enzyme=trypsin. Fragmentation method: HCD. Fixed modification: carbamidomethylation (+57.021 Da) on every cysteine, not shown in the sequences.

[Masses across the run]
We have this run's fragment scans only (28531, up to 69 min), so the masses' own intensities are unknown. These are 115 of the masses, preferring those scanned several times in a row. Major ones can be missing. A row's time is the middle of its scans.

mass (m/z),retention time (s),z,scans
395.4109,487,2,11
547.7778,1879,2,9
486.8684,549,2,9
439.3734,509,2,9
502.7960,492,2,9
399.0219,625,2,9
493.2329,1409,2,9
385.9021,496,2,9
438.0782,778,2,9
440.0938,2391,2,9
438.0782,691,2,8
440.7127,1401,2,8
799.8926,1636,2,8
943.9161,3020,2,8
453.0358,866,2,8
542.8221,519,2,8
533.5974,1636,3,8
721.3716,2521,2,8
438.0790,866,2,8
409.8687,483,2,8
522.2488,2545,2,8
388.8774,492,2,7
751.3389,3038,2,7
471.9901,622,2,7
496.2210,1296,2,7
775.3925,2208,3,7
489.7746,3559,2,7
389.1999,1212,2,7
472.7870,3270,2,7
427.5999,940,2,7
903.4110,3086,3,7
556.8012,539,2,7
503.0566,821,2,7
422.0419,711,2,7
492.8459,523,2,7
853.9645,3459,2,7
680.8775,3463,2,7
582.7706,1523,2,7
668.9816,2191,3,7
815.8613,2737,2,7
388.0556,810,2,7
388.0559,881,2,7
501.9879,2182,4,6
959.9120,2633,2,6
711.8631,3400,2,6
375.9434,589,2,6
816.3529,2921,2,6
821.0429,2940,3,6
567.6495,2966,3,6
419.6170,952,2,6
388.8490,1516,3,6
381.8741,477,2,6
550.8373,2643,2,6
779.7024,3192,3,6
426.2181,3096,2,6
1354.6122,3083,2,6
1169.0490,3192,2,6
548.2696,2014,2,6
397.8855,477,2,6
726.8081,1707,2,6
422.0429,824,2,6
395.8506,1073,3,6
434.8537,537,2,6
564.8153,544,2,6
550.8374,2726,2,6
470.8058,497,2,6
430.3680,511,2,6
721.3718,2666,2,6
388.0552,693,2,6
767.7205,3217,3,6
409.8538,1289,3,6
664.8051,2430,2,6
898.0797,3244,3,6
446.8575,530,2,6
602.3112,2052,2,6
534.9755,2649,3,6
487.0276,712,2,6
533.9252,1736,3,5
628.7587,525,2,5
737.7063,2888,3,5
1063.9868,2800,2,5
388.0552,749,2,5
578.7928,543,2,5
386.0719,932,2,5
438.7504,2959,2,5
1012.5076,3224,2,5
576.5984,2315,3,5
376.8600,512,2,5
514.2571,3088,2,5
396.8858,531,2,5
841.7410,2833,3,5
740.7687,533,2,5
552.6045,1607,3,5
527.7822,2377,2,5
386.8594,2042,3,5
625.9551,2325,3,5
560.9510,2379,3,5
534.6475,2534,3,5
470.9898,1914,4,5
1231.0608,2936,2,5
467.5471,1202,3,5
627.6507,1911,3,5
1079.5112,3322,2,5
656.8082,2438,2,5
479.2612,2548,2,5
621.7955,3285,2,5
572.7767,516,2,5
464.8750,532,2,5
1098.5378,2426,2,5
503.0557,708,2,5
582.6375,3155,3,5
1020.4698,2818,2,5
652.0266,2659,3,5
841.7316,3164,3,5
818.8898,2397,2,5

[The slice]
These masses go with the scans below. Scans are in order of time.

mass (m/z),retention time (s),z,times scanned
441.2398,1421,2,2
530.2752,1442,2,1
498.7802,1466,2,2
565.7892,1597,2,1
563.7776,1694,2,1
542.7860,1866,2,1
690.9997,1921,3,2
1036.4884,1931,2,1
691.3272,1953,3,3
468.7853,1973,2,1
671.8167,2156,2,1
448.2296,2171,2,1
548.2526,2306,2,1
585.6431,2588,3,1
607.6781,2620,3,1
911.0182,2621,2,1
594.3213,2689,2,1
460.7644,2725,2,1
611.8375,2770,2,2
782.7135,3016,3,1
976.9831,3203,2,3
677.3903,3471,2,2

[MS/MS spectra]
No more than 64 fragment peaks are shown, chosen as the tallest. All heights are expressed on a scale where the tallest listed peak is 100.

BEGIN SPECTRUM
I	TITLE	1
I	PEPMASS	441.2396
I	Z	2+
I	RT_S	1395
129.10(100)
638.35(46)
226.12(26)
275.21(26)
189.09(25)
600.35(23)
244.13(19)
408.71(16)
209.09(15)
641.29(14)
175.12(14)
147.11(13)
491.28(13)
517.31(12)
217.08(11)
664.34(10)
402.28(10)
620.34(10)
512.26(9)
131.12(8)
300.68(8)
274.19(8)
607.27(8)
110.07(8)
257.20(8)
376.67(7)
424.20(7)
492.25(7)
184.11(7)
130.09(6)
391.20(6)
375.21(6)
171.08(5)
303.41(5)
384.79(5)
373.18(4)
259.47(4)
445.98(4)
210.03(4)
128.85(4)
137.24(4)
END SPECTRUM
Leading candidate: DKFTDKK
Chance of being right: 0.80
Assigned peaks:
147.11: y1
275.21: y2
491.28: y4
638.35: y5
244.13: b2
391.20: b3
492.25: b4
607.27: b5
129.10: y1-H2O
130.09: y1-NH3
257.20: y2-H2O
620.34: y5-H2O
375.21: y6-NH3²⁺
226.12: b2-H2O
373.18: b3-H2O

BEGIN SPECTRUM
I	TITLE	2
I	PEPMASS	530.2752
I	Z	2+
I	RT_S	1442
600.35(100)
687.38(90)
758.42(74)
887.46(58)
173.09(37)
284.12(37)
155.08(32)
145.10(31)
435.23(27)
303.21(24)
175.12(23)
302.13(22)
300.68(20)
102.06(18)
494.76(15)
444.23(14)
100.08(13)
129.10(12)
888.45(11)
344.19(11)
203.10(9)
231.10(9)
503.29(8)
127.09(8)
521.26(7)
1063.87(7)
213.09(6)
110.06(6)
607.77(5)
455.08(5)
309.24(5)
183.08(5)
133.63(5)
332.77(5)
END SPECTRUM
Leading candidate: ATEASPAEKR
Chance of being right: 0.99
Assigned peaks:
175.12: y1
303.21: y2
503.29: y4
600.35: y5
300.68: y5²⁺
687.38: y6
344.19: y6²⁺
758.42: y7
887.46: y8
444.23: y8²⁺
494.76: y9²⁺
173.09: b2
302.13: b3
435.23: y8-H2O²⁺
155.08: b2-H2O
284.12: b3-H2O
145.10: a2
203.10: internal-TE-CO
213.09: internal-TE-H2O
231.10: internal-TE
102.06: Imm-E

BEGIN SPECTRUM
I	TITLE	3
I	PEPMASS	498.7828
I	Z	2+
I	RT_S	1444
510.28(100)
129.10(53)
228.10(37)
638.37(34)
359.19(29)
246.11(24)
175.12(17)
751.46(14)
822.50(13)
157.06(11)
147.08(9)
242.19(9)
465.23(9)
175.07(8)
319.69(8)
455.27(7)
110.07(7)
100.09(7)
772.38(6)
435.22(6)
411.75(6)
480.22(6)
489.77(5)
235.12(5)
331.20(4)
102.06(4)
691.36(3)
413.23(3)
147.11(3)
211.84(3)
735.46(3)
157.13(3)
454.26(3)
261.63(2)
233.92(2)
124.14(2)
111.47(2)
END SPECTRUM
Leading candidate: SSALKPHTR
Chance of being right: 0.99
Assigned peaks:
175.12: y1
413.23: y3
510.28: y4
638.37: y5
319.69: y5²⁺
751.46: y6
822.50: y7
411.75: y7²⁺
455.27: y8²⁺
175.07: b2
246.11: b3
359.19: b4
157.06: b2-H2O
228.10: b3-H2O
147.08: a2
331.20: a4
489.77: parent-H2O²⁺
235.12: internal-PH
242.19: internal-LK
110.07: Imm-H

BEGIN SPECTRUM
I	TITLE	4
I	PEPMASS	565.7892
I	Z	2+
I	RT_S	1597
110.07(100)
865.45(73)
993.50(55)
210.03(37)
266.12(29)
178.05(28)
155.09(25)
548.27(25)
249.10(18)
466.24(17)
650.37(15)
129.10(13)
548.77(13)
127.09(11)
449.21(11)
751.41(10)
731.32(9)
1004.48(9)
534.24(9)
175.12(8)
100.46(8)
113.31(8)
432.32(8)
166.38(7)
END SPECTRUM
Leading candidate: HQNTAIYQR
Chance of being right: 0.99
Assigned peaks:
175.12: y1
466.24: y3
650.37: y5
751.41: y6
865.45: y7
993.50: y8
266.12: b2
449.21: y3-NH3
249.10: b2-NH3
534.24: b5-H2O
110.07: Imm-H

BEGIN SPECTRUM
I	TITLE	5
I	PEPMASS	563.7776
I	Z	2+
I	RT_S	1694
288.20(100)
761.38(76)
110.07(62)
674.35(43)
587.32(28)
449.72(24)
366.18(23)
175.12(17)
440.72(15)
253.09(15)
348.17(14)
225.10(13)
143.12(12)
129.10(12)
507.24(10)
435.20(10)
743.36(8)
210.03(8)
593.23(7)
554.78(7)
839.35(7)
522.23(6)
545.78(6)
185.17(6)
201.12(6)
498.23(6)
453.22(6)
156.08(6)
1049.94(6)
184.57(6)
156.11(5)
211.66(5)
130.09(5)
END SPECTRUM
Leading candidate: LDHSSPSDLR
Chance of being right: 0.99
Assigned peaks:
175.12: y1
288.20: y2
587.32: y5
674.35: y6
761.38: y7
449.72: y8²⁺
507.24: y9²⁺
366.18: b3
839.35: b8
440.72: y8-H2O²⁺
498.23: y9-H2O²⁺
348.17: b3-H2O
435.20: b4-H2O
522.23: b5-H2O
201.12: a2
225.10: internal-HS
253.09: internal-DH
110.07: Imm-H

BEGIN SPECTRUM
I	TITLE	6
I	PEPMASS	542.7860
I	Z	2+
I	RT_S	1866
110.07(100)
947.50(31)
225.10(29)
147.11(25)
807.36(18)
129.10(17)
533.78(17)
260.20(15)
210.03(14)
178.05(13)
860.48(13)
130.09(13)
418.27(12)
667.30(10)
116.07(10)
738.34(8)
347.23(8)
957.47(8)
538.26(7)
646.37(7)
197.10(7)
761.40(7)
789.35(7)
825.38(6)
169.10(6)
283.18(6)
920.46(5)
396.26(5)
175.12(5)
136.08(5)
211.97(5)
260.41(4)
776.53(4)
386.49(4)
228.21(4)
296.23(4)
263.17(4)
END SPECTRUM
Leading candidate: HSVDVEASIK
Chance of being right: 0.99
Assigned peaks:
147.11: y1
260.20: y2
347.23: y3
418.27: y4
646.37: y6
761.40: y7
860.48: y8
947.50: y9
225.10: b2
538.26: b5
667.30: b6
738.34: b7
825.38: b8
129.10: y1-H2O
130.09: y1-NH3
807.36: b8-H2O
920.46: b9-H2O
197.10: a2
533.78: parent-H2O²⁺
110.07: Imm-H

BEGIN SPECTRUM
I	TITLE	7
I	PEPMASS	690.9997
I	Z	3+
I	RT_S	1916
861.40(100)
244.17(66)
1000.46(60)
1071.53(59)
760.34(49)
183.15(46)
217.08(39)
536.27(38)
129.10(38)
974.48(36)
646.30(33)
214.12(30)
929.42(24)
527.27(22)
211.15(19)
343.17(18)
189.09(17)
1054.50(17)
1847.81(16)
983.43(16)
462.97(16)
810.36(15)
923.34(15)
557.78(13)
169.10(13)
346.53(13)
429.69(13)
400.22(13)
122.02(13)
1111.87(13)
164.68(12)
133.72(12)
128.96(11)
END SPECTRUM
Leading candidate: VNEEEKEAAPLTNGESEPK
Chance of being right: 0.99
Assigned peaks:
244.17: y2
646.30: y6
760.34: y7
861.40: y8
974.48: y9
1071.53: y10
536.27: y10²⁺
214.12: b2
343.17: b3
429.69: b7²⁺
929.42: b8
1000.46: b9
129.10: y1-H2O
1054.50: y10-NH3
527.27: y10-H2O²⁺
983.43: b9-NH3
169.10: internal-AP
183.15: internal-PL-CO
189.09: internal-ES-CO
211.15: internal-PL
217.08: internal-ES
400.22: internal-KEAA

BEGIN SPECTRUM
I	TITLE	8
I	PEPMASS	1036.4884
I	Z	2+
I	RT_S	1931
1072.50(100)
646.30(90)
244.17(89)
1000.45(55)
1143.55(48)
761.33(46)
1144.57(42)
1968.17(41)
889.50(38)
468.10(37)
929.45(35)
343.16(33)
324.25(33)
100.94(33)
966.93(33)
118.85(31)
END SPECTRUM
Against scan 7, this peptide measures about 0.98 Da heavier. Shared peaks include scan 7's b3, b9, y2 and y6. Shifted by that mass: scan 7's y7 to 761.33, y10 to 1072.50.
Leading candidate: VNEEEKEAAPLTN(+0.98)GESEPK
Chance of being right: 0.90
Assigned peaks:
244.17: y2
646.30: y6
761.33: y7
1072.50: y10
1143.55: y11
343.16: b3
1000.45: b9

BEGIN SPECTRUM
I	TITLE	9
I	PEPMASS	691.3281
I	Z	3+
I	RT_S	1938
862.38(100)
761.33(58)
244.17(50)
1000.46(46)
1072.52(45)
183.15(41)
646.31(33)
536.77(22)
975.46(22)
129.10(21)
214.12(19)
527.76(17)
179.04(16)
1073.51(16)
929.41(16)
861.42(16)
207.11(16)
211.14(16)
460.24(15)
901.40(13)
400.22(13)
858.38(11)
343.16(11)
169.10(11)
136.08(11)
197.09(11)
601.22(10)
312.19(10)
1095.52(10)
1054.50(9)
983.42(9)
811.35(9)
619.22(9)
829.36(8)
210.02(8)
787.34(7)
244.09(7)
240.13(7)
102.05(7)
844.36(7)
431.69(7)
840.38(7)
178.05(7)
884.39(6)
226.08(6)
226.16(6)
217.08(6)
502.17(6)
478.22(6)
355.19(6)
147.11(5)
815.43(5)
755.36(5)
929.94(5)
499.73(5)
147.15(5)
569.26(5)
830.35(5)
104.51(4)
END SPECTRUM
The same neutral mass as scan 8, in a different charge state and at about the same time. The peaks in common include scan 8's b3, b9, y2, y6, y7 and y10.
Leading candidate: VNEEEKEAAPLTN(+0.98)GESEPK
Chance of being right: 0.99
Assigned peaks:
147.11: y1
244.17: y2
460.24: y4
646.31: y6
761.33: y7
862.38: y8
431.69: y8²⁺
975.46: y9
1072.52: y10
536.77: y10²⁺
929.94: y17²⁺
214.12: b2
343.16: b3
858.38: b7
929.41: b8
1000.46: b9
129.10: y1-H2O
226.16: y2-H2O
355.19: y3-H2O
844.36: y8-H2O
1054.50: y10-H2O
527.76: y10-H2O²⁺
197.09: b2-NH3
840.38: b7-H2O
983.42: b9-NH3
169.10: internal-AP
183.15: internal-PL-CO
211.14: internal-PL
217.08: internal-TN(+0.98)
226.08: internal-NE-H2O
240.13: internal-AAP
244.09: internal-NE
312.19: internal-PLT
400.22: internal-KEAA
502.17: internal-NEEE
102.05: Imm-E

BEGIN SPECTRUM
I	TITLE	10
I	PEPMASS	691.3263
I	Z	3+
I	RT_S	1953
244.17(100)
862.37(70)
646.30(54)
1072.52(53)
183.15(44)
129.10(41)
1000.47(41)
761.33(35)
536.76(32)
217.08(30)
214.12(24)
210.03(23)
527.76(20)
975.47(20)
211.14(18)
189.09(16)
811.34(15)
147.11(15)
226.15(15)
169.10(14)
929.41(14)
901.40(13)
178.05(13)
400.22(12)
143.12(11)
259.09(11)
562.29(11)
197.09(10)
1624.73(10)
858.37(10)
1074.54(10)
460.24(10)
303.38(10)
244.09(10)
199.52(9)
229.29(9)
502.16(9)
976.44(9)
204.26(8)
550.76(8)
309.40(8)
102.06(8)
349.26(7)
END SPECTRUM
Same neutral mass as scan 8, at another charge and at about the same time. Recurring here: scan 8's b9, y2, y6, y7 and y10.
Leading candidate: VNEEEKEAAPLTN(+0.98)GESEPK
Chance of being right: 0.99
Assigned peaks:
147.11: y1
244.17: y2
460.24: y4
646.30: y6
761.33: y7
862.37: y8
975.47: y9
1072.52: y10
536.76: y10²⁺
214.12: b2
858.37: b7
929.41: b8
1000.47: b9
129.10: y1-H2O
226.15: y2-H2O
527.76: y10-H2O²⁺
197.09: b2-NH3
169.10: internal-AP
183.15: internal-PL-CO
189.09: internal-TN(+0.98)-CO
211.14: internal-PL
217.08: internal-TN(+0.98)
244.09: internal-NE
259.09: internal-EE
400.22: internal-KEAA
102.06: Imm-E

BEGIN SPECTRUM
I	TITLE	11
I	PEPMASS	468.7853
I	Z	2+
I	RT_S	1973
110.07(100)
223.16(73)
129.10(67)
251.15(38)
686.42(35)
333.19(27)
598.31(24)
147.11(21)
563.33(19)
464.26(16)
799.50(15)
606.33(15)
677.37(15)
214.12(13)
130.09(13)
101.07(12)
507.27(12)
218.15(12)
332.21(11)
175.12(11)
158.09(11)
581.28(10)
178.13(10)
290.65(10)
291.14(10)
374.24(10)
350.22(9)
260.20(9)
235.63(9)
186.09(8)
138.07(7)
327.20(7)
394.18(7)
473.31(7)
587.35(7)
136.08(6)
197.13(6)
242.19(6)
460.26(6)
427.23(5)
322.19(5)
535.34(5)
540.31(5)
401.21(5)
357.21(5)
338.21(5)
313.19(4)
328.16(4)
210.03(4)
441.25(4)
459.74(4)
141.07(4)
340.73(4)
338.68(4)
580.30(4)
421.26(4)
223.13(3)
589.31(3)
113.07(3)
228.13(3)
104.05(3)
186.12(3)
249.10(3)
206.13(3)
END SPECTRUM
Leading candidate: HIVNVNLK
Chance of being right: 0.99
Assigned peaks:
147.11: y1
260.20: y2
374.24: y3
473.31: y4
587.35: y5
686.42: y6
799.50: y7
251.15: b2
350.22: b3
464.26: b4
563.33: b5
677.37: b6
129.10: y1-H2O
130.09: y1-NH3
242.19: y2-H2O
357.21: y3-NH3
332.21: b3-H2O
223.16: a2
535.34: a5
186.12: internal-VN-CO
214.12: internal-VN
228.13: internal-NL
313.19: internal-VNV
327.20: internal-IVN
328.16: internal-NVN
427.23: internal-VNVN
441.25: internal-NVNL
110.07: Imm-H

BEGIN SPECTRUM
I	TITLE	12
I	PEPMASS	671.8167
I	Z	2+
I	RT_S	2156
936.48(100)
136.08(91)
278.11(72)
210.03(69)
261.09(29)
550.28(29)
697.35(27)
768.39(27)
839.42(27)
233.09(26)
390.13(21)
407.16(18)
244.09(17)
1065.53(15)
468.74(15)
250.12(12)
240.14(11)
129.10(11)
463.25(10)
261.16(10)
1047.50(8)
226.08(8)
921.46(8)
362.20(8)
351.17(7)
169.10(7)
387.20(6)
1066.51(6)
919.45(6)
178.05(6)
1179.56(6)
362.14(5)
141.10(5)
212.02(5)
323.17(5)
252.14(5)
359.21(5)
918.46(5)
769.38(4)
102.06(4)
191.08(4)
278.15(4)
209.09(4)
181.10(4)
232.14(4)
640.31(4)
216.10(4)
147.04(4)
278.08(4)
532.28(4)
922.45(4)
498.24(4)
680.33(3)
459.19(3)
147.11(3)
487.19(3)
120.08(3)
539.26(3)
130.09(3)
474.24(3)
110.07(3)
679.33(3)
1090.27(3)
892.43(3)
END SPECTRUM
Leading candidate: YNEPAAFSTTNK
Chance of being right: 0.99
Assigned peaks:
147.11: y1
261.16: y2
362.20: y3
463.25: y4
550.28: y5
697.35: y6
768.39: y7
839.42: y8
936.48: y9
468.74: y9²⁺
1065.53: y10
1179.56: y11
278.11: b2
407.16: b3
129.10: y1-H2O
130.09: y1-NH3
532.28: y5-H2O
680.33: y6-NH3
918.46: y9-H2O
919.45: y9-NH3
261.09: b2-NH3
390.13: b3-NH3
487.19: b4-NH3
250.12: a2
141.10: internal-PA-CO
169.10: internal-PA
216.10: internal-TN
226.08: internal-NE-H2O
240.14: internal-PAA
244.09: internal-NE
387.20: internal-PAAF
102.06: Imm-E
120.08: Imm-F
136.08: Imm-Y

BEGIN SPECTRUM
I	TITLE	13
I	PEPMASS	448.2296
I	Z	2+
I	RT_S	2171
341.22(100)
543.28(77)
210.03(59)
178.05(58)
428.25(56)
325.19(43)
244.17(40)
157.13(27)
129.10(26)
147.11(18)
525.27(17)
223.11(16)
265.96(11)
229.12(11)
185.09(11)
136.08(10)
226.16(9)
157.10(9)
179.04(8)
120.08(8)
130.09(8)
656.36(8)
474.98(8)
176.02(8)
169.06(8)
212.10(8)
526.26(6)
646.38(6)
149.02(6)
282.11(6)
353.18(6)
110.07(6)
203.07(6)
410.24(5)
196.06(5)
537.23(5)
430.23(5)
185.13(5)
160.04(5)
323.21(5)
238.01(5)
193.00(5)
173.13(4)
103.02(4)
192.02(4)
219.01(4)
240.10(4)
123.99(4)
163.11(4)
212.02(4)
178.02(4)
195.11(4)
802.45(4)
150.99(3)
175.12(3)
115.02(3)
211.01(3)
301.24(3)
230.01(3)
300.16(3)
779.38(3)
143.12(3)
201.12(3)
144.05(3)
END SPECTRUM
Leading candidate: (-17.03)-QGAIDSPPK
Chance of being right: 0.99
Assigned peaks:
147.11: y1
244.17: y2
341.22: y3
428.25: y4
543.28: y5
656.36: y6
169.06: b2
240.10: b3
353.18: b4
129.10: y1-H2O
130.09: y1-NH3
226.16: y2-H2O
323.21: y3-H2O
410.24: y4-H2O
525.27: y5-H2O
537.23: b6-H2O
212.10: a3
325.19: a4
157.10: internal-SP-CO
157.13: internal-AI-CO
185.09: internal-SP
185.13: internal-AI
195.11: internal-PP
201.12: internal-ID-CO
203.07: internal-DS
229.12: internal-ID
300.16: internal-AID

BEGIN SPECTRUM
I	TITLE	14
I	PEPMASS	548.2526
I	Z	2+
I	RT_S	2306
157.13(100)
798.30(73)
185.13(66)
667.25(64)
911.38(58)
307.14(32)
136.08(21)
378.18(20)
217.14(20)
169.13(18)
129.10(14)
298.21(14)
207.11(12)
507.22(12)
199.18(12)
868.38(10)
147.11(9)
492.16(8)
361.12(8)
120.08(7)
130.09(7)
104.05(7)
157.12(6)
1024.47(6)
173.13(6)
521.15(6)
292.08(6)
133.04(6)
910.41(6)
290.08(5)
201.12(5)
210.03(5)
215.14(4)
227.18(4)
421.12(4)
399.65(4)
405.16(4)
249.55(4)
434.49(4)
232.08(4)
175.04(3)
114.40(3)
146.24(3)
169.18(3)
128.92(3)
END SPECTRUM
Leading candidate: ALLMCEACK
Chance of being right: 0.99
Assigned peaks:
147.11: y1
307.14: y2
378.18: y3
507.22: y4
667.25: y5
798.30: y6
399.65: y6²⁺
911.38: y7
1024.47: y8
185.13: b2
298.21: b3
129.10: y1-H2O
130.09: y1-NH3
157.13: a2
199.18: internal-LL-CO
227.18: internal-LL
232.08: internal-AC
290.08: internal-CE
292.08: internal-MC
361.12: internal-CEA
405.16: internal-LMC
421.12: internal-MCE
492.16: internal-MCEA
521.15: internal-CEAC
104.05: Imm-M
133.04: Imm-C(cam)

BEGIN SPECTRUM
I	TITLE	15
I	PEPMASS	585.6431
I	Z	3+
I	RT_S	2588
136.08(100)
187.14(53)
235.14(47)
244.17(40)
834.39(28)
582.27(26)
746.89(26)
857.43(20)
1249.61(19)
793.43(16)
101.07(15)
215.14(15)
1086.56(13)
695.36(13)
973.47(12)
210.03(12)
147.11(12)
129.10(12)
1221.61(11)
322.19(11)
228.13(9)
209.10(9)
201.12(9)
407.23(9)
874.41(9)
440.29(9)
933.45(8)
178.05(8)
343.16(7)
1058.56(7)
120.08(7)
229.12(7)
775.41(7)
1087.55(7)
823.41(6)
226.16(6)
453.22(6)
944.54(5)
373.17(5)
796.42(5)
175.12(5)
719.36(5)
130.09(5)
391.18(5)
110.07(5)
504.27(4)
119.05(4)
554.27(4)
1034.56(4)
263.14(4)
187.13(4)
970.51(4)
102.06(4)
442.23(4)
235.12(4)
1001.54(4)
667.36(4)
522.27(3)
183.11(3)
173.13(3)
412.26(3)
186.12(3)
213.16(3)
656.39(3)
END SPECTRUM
Leading candidate: unknown

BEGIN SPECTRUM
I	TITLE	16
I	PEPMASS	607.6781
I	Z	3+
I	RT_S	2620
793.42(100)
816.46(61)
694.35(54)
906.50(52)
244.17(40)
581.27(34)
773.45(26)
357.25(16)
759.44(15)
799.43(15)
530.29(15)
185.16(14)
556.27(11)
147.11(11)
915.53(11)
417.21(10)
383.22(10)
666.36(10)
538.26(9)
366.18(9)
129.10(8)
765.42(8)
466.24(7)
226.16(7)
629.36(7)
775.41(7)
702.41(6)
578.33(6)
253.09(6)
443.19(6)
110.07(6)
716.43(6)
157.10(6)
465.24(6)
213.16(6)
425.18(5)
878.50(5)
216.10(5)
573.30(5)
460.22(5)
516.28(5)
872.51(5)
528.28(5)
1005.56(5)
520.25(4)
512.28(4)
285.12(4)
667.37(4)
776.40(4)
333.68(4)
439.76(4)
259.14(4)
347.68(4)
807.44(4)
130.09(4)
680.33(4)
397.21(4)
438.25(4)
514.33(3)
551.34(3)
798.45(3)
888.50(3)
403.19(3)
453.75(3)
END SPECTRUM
Leading candidate: SQIHDIVLVGGSTR(+0.98)IPK
Chance of being right: 0.90
Assigned peaks:
147.11: y1
244.17: y2
357.25: y3
514.33: y4
702.41: y6
759.44: y7
816.46: y8
915.53: y9
216.10: b2
466.24: b4
581.27: b5
694.35: b6
347.68: b6²⁺
793.42: b7
397.21: b7²⁺
906.50: b8
453.75: b8²⁺
129.10: y1-H2O
130.09: y1-NH3
226.16: y2-H2O
798.45: y8-H2O
799.43: y8-NH3
775.41: b7-H2O
776.40: b7-NH3
888.50: b8-H2O
438.25: a4
666.36: a6
765.42: a7
157.10: internal-VG
185.16: internal-IV-CO
213.16: internal-IV
253.09: internal-HD
259.14: internal-TR(+0.98)
366.18: internal-IHD
403.19: internal-GSTR(+0.98)
465.24: internal-HDIV
110.07: Imm-H

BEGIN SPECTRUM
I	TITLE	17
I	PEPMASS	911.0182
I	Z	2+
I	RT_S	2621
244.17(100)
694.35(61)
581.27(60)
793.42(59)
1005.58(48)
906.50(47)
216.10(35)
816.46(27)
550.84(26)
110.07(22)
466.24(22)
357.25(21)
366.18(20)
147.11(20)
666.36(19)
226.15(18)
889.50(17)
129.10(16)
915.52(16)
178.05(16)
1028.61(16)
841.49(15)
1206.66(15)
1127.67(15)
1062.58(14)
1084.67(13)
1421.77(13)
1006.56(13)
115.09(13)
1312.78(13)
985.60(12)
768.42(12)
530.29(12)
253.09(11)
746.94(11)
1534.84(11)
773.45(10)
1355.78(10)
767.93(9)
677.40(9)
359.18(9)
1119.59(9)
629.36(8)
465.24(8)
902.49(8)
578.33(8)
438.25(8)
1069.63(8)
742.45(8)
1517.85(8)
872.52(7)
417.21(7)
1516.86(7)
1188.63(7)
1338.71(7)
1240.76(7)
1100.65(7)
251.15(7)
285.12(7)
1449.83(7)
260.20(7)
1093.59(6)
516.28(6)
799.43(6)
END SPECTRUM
Same neutral mass as scan 16, at another charge and at about the same time. Shared peaks include scan 16's b6, b7, b8, y1, y2, y3, y8 and y9.
Leading candidate: SQIHDIVLVGGSTR(+0.98)IPK
Chance of being right: 0.90
Assigned peaks:
147.11: y1
244.17: y2
357.25: y3
816.46: y8
915.52: y9
1028.61: y10
1127.67: y11
1240.76: y12
1355.78: y13
216.10: b2
466.24: b4
581.27: b5
694.35: b6
793.42: b7
906.50: b8
1005.58: b9
1206.66: b12
129.10: y1-H2O
226.15: y2-H2O
799.43: y8-NH3
1188.63: b12-H2O
438.25: a4
666.36: a6
902.49: parent-NH3²⁺
251.15: internal-IH
253.09: internal-HD
366.18: internal-IHD
465.24: internal-HDIV
110.07: Imm-H

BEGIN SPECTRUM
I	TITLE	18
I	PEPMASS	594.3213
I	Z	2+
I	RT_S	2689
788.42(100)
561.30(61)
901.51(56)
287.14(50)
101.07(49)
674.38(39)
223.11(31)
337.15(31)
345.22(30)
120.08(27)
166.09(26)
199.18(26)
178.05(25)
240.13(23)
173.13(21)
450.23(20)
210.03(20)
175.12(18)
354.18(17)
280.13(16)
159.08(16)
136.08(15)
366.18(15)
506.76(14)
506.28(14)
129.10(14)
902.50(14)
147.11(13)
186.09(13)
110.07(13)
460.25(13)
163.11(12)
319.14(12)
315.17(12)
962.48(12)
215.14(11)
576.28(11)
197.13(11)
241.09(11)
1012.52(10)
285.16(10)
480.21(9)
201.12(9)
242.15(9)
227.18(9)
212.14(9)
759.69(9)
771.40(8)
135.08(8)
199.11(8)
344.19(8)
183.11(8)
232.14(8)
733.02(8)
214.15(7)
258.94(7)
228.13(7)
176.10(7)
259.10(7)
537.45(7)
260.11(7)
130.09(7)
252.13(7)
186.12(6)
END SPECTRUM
Leading candidate: TGQLNITDLGR
Chance of being right: 0.99
Assigned peaks:
175.12: y1
232.14: y2
345.22: y3
460.25: y4
561.30: y5
674.38: y6
788.42: y7
901.51: y8
159.08: b2
287.14: b3
771.40: y7-NH3
506.28: y9-H2O²⁺
101.07: Imm-Q

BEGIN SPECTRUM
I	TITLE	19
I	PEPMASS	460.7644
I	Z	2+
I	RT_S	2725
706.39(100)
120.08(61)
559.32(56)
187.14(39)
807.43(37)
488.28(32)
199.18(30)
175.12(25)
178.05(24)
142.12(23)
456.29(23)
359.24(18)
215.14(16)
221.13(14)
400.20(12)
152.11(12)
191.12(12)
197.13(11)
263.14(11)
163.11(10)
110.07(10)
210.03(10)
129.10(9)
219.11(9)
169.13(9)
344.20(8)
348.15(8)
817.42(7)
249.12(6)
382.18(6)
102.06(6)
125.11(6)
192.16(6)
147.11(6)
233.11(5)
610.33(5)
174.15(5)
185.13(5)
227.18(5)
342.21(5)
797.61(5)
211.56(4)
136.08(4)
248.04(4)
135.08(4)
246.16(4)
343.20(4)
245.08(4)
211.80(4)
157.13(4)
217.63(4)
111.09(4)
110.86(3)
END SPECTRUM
Leading candidate: LTFAEIAR
Chance of being right: 0.99
Assigned peaks:
175.12: y1
246.16: y2
359.24: y3
488.28: y4
559.32: y5
706.39: y6
807.43: y7
215.14: b2
342.21: y3-NH3
197.13: b2-H2O
344.20: b3-H2O
187.14: a2
157.13: internal-IA-CO
185.13: internal-IA
191.12: internal-FA-CO
219.11: internal-FA
221.13: internal-TF-CO
249.12: internal-TF
348.15: internal-FAE
102.06: Imm-E
120.08: Imm-F

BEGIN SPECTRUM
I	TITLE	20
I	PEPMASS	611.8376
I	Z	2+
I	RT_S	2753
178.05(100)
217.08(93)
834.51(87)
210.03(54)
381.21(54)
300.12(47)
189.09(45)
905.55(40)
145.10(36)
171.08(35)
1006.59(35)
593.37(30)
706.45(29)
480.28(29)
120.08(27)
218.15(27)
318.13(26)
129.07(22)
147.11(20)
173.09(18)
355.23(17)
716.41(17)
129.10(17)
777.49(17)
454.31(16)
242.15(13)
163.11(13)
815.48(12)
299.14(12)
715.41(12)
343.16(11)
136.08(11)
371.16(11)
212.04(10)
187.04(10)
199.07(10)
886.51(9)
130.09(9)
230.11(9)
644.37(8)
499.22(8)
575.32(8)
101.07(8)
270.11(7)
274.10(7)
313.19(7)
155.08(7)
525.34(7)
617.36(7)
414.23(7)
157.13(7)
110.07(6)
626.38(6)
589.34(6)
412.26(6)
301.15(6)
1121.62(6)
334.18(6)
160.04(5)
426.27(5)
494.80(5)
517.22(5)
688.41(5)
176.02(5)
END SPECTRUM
Leading candidate: TDTAGAILVYAK
Chance of being right: 0.99
Assigned peaks:
147.11: y1
218.15: y2
381.21: y3
480.28: y4
593.37: y5
706.45: y6
777.49: y7
834.51: y8
905.55: y9
1006.59: y10
1121.62: y11
217.08: b2
318.13: b3
517.22: b6
129.10: y1-H2O
130.09: y1-NH3
494.80: y10-H2O²⁺
199.07: b2-H2O
300.12: b3-H2O
371.16: b4-H2O
499.22: b6-H2O
189.09: a2
101.07: internal-AG-CO
129.07: internal-AG
145.10: internal-TA-CO
155.08: internal-TA-H2O
173.09: internal-TA
230.11: internal-TAG
242.15: internal-GAI
301.15: internal-TAGA
313.19: internal-AGAI
334.18: internal-VYA
355.23: internal-GAIL
136.08: Imm-Y

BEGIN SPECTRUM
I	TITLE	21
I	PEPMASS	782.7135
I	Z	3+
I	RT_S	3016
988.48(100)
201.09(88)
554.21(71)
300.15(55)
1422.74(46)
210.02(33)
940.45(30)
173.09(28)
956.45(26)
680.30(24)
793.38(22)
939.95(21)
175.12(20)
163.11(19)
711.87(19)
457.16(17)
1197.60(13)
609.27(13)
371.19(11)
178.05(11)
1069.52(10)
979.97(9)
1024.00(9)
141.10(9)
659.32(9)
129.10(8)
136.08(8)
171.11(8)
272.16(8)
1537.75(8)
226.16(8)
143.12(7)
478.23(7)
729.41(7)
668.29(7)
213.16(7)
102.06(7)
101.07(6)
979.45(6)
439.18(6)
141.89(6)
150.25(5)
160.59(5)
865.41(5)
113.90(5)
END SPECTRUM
Leading candidate: AEVAPPEDDPKQLYIAMTSDR
Chance of being right: 0.99
Assigned peaks:
175.12: y1
478.23: y4
609.27: y5
680.30: y6
793.38: y7
956.45: y8
1069.52: y9
1197.60: y10
1422.74: y12
711.87: y12²⁺
1537.75: y13
939.95: y16²⁺
988.48: y17²⁺
1024.00: y18²⁺
201.09: b2
300.15: b3
371.19: b4
979.97: y17-NH3²⁺
173.09: a2
272.16: a3
143.12: internal-VA-CO
171.11: internal-VA
226.16: internal-PK
439.18: internal-PPED
457.16: internal-PEDD
554.21: internal-PPEDD
101.07: Imm-Q
102.06: Imm-E
136.08: Imm-Y
940.45: y16²⁺ iso1

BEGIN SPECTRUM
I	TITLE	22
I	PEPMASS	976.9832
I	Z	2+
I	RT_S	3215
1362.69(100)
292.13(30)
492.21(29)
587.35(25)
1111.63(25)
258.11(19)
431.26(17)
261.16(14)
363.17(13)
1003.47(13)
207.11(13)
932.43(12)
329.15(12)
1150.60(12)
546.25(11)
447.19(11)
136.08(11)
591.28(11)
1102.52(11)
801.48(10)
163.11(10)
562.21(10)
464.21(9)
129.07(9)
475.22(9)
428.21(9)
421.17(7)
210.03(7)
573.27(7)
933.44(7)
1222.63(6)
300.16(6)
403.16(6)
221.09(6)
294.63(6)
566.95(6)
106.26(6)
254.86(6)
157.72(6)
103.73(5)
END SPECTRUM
Leading candidate: AYGAEVPDSFDTLGVAVNK
Chance of being right: 0.99
Assigned peaks:
261.16: y2
431.26: y4
587.35: y6
801.48: y8
1150.60: y11
1362.69: y13
292.13: b3
363.17: b4
492.21: b5
591.28: b6
573.27: b6-H2O
207.11: a2
464.21: a5
129.07: internal-GA
221.09: internal-YG
258.11: internal-GAE
300.16: internal-AEV
421.17: internal-YGAE
447.19: internal-PDSF
562.21: internal-PDSFD
136.08: Imm-Y

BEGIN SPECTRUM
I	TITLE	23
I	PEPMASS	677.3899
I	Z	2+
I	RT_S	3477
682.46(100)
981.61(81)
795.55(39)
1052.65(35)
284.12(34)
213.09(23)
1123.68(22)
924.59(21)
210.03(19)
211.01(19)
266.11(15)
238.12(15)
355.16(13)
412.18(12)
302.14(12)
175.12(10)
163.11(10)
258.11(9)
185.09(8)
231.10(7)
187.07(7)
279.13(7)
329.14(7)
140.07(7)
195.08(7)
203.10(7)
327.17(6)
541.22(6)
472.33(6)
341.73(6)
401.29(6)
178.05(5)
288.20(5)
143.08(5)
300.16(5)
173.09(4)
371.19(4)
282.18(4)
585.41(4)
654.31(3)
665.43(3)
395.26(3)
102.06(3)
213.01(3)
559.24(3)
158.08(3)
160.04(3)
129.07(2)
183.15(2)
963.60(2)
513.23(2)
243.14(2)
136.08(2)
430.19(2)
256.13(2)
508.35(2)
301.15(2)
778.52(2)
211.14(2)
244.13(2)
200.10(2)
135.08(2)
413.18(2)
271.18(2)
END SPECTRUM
Leading candidate: ETAAGELPLALLR
Chance of being right: 0.99
Assigned peaks:
175.12: y1
288.20: y2
401.29: y3
472.33: y4
585.41: y5
682.46: y6
341.73: y6²⁺
795.55: y7
924.59: y8
981.61: y9
1052.65: y10
1123.68: y11
231.10: b2
302.14: b3
430.19: b5
559.24: b6
271.18: y2-NH3
665.43: y6-NH3
778.52: y7-NH3
963.60: y9-H2O
213.09: b2-H2O
284.12: b3-H2O
355.16: b4-H2O
412.18: b5-H2O
541.22: b6-H2O
654.31: b7-H2O
102.06: a1
203.10: a2
129.07: internal-AG
143.08: internal-AA
173.09: internal-TA
183.15: internal-LP-CO
187.07: internal-GE
200.10: internal-AAG
211.14: internal-LP
243.14: internal-EL
244.13: internal-TAA
258.11: internal-AGE
282.18: internal-PLA
300.16: internal-GEL
329.14: internal-AAGE
371.19: internal-AGEL
395.26: internal-LPLA

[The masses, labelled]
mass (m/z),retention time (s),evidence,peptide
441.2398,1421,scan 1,DKFTDKK (uncertain)
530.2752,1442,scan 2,ATEASPAEKR
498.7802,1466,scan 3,SSALKPHTR
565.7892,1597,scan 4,HQNTAIYQR
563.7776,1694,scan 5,LDHSSPSDLR
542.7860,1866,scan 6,HSVDVEASIK
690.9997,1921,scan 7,VNEEEKEAAPLTNGESEPK
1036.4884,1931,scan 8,VNEEEKEAAPLTN(+0.98)GESEPK
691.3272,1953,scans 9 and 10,VNEEEKEAAPLTN(+0.98)GESEPK
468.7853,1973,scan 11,HIVNVNLK
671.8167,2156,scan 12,YNEPAAFSTTNK
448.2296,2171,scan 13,(-17.03)-QGAIDSPPK
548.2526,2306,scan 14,ALLMCEACK
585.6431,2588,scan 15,unknown
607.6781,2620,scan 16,SQIHDIVLVGGSTR(+0.98)IPK
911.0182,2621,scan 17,SQIHDIVLVGGSTR(+0.98)IPK
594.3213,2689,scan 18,TGQLNITDLGR
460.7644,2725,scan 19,LTFAEIAR
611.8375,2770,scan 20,TDTAGAILVYAK
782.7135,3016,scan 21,AEVAPPEDDPKQLYIAMTSDR
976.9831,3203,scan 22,AYGAEVPDSFDTLGVAVNK
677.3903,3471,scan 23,ETAAGELPLALLR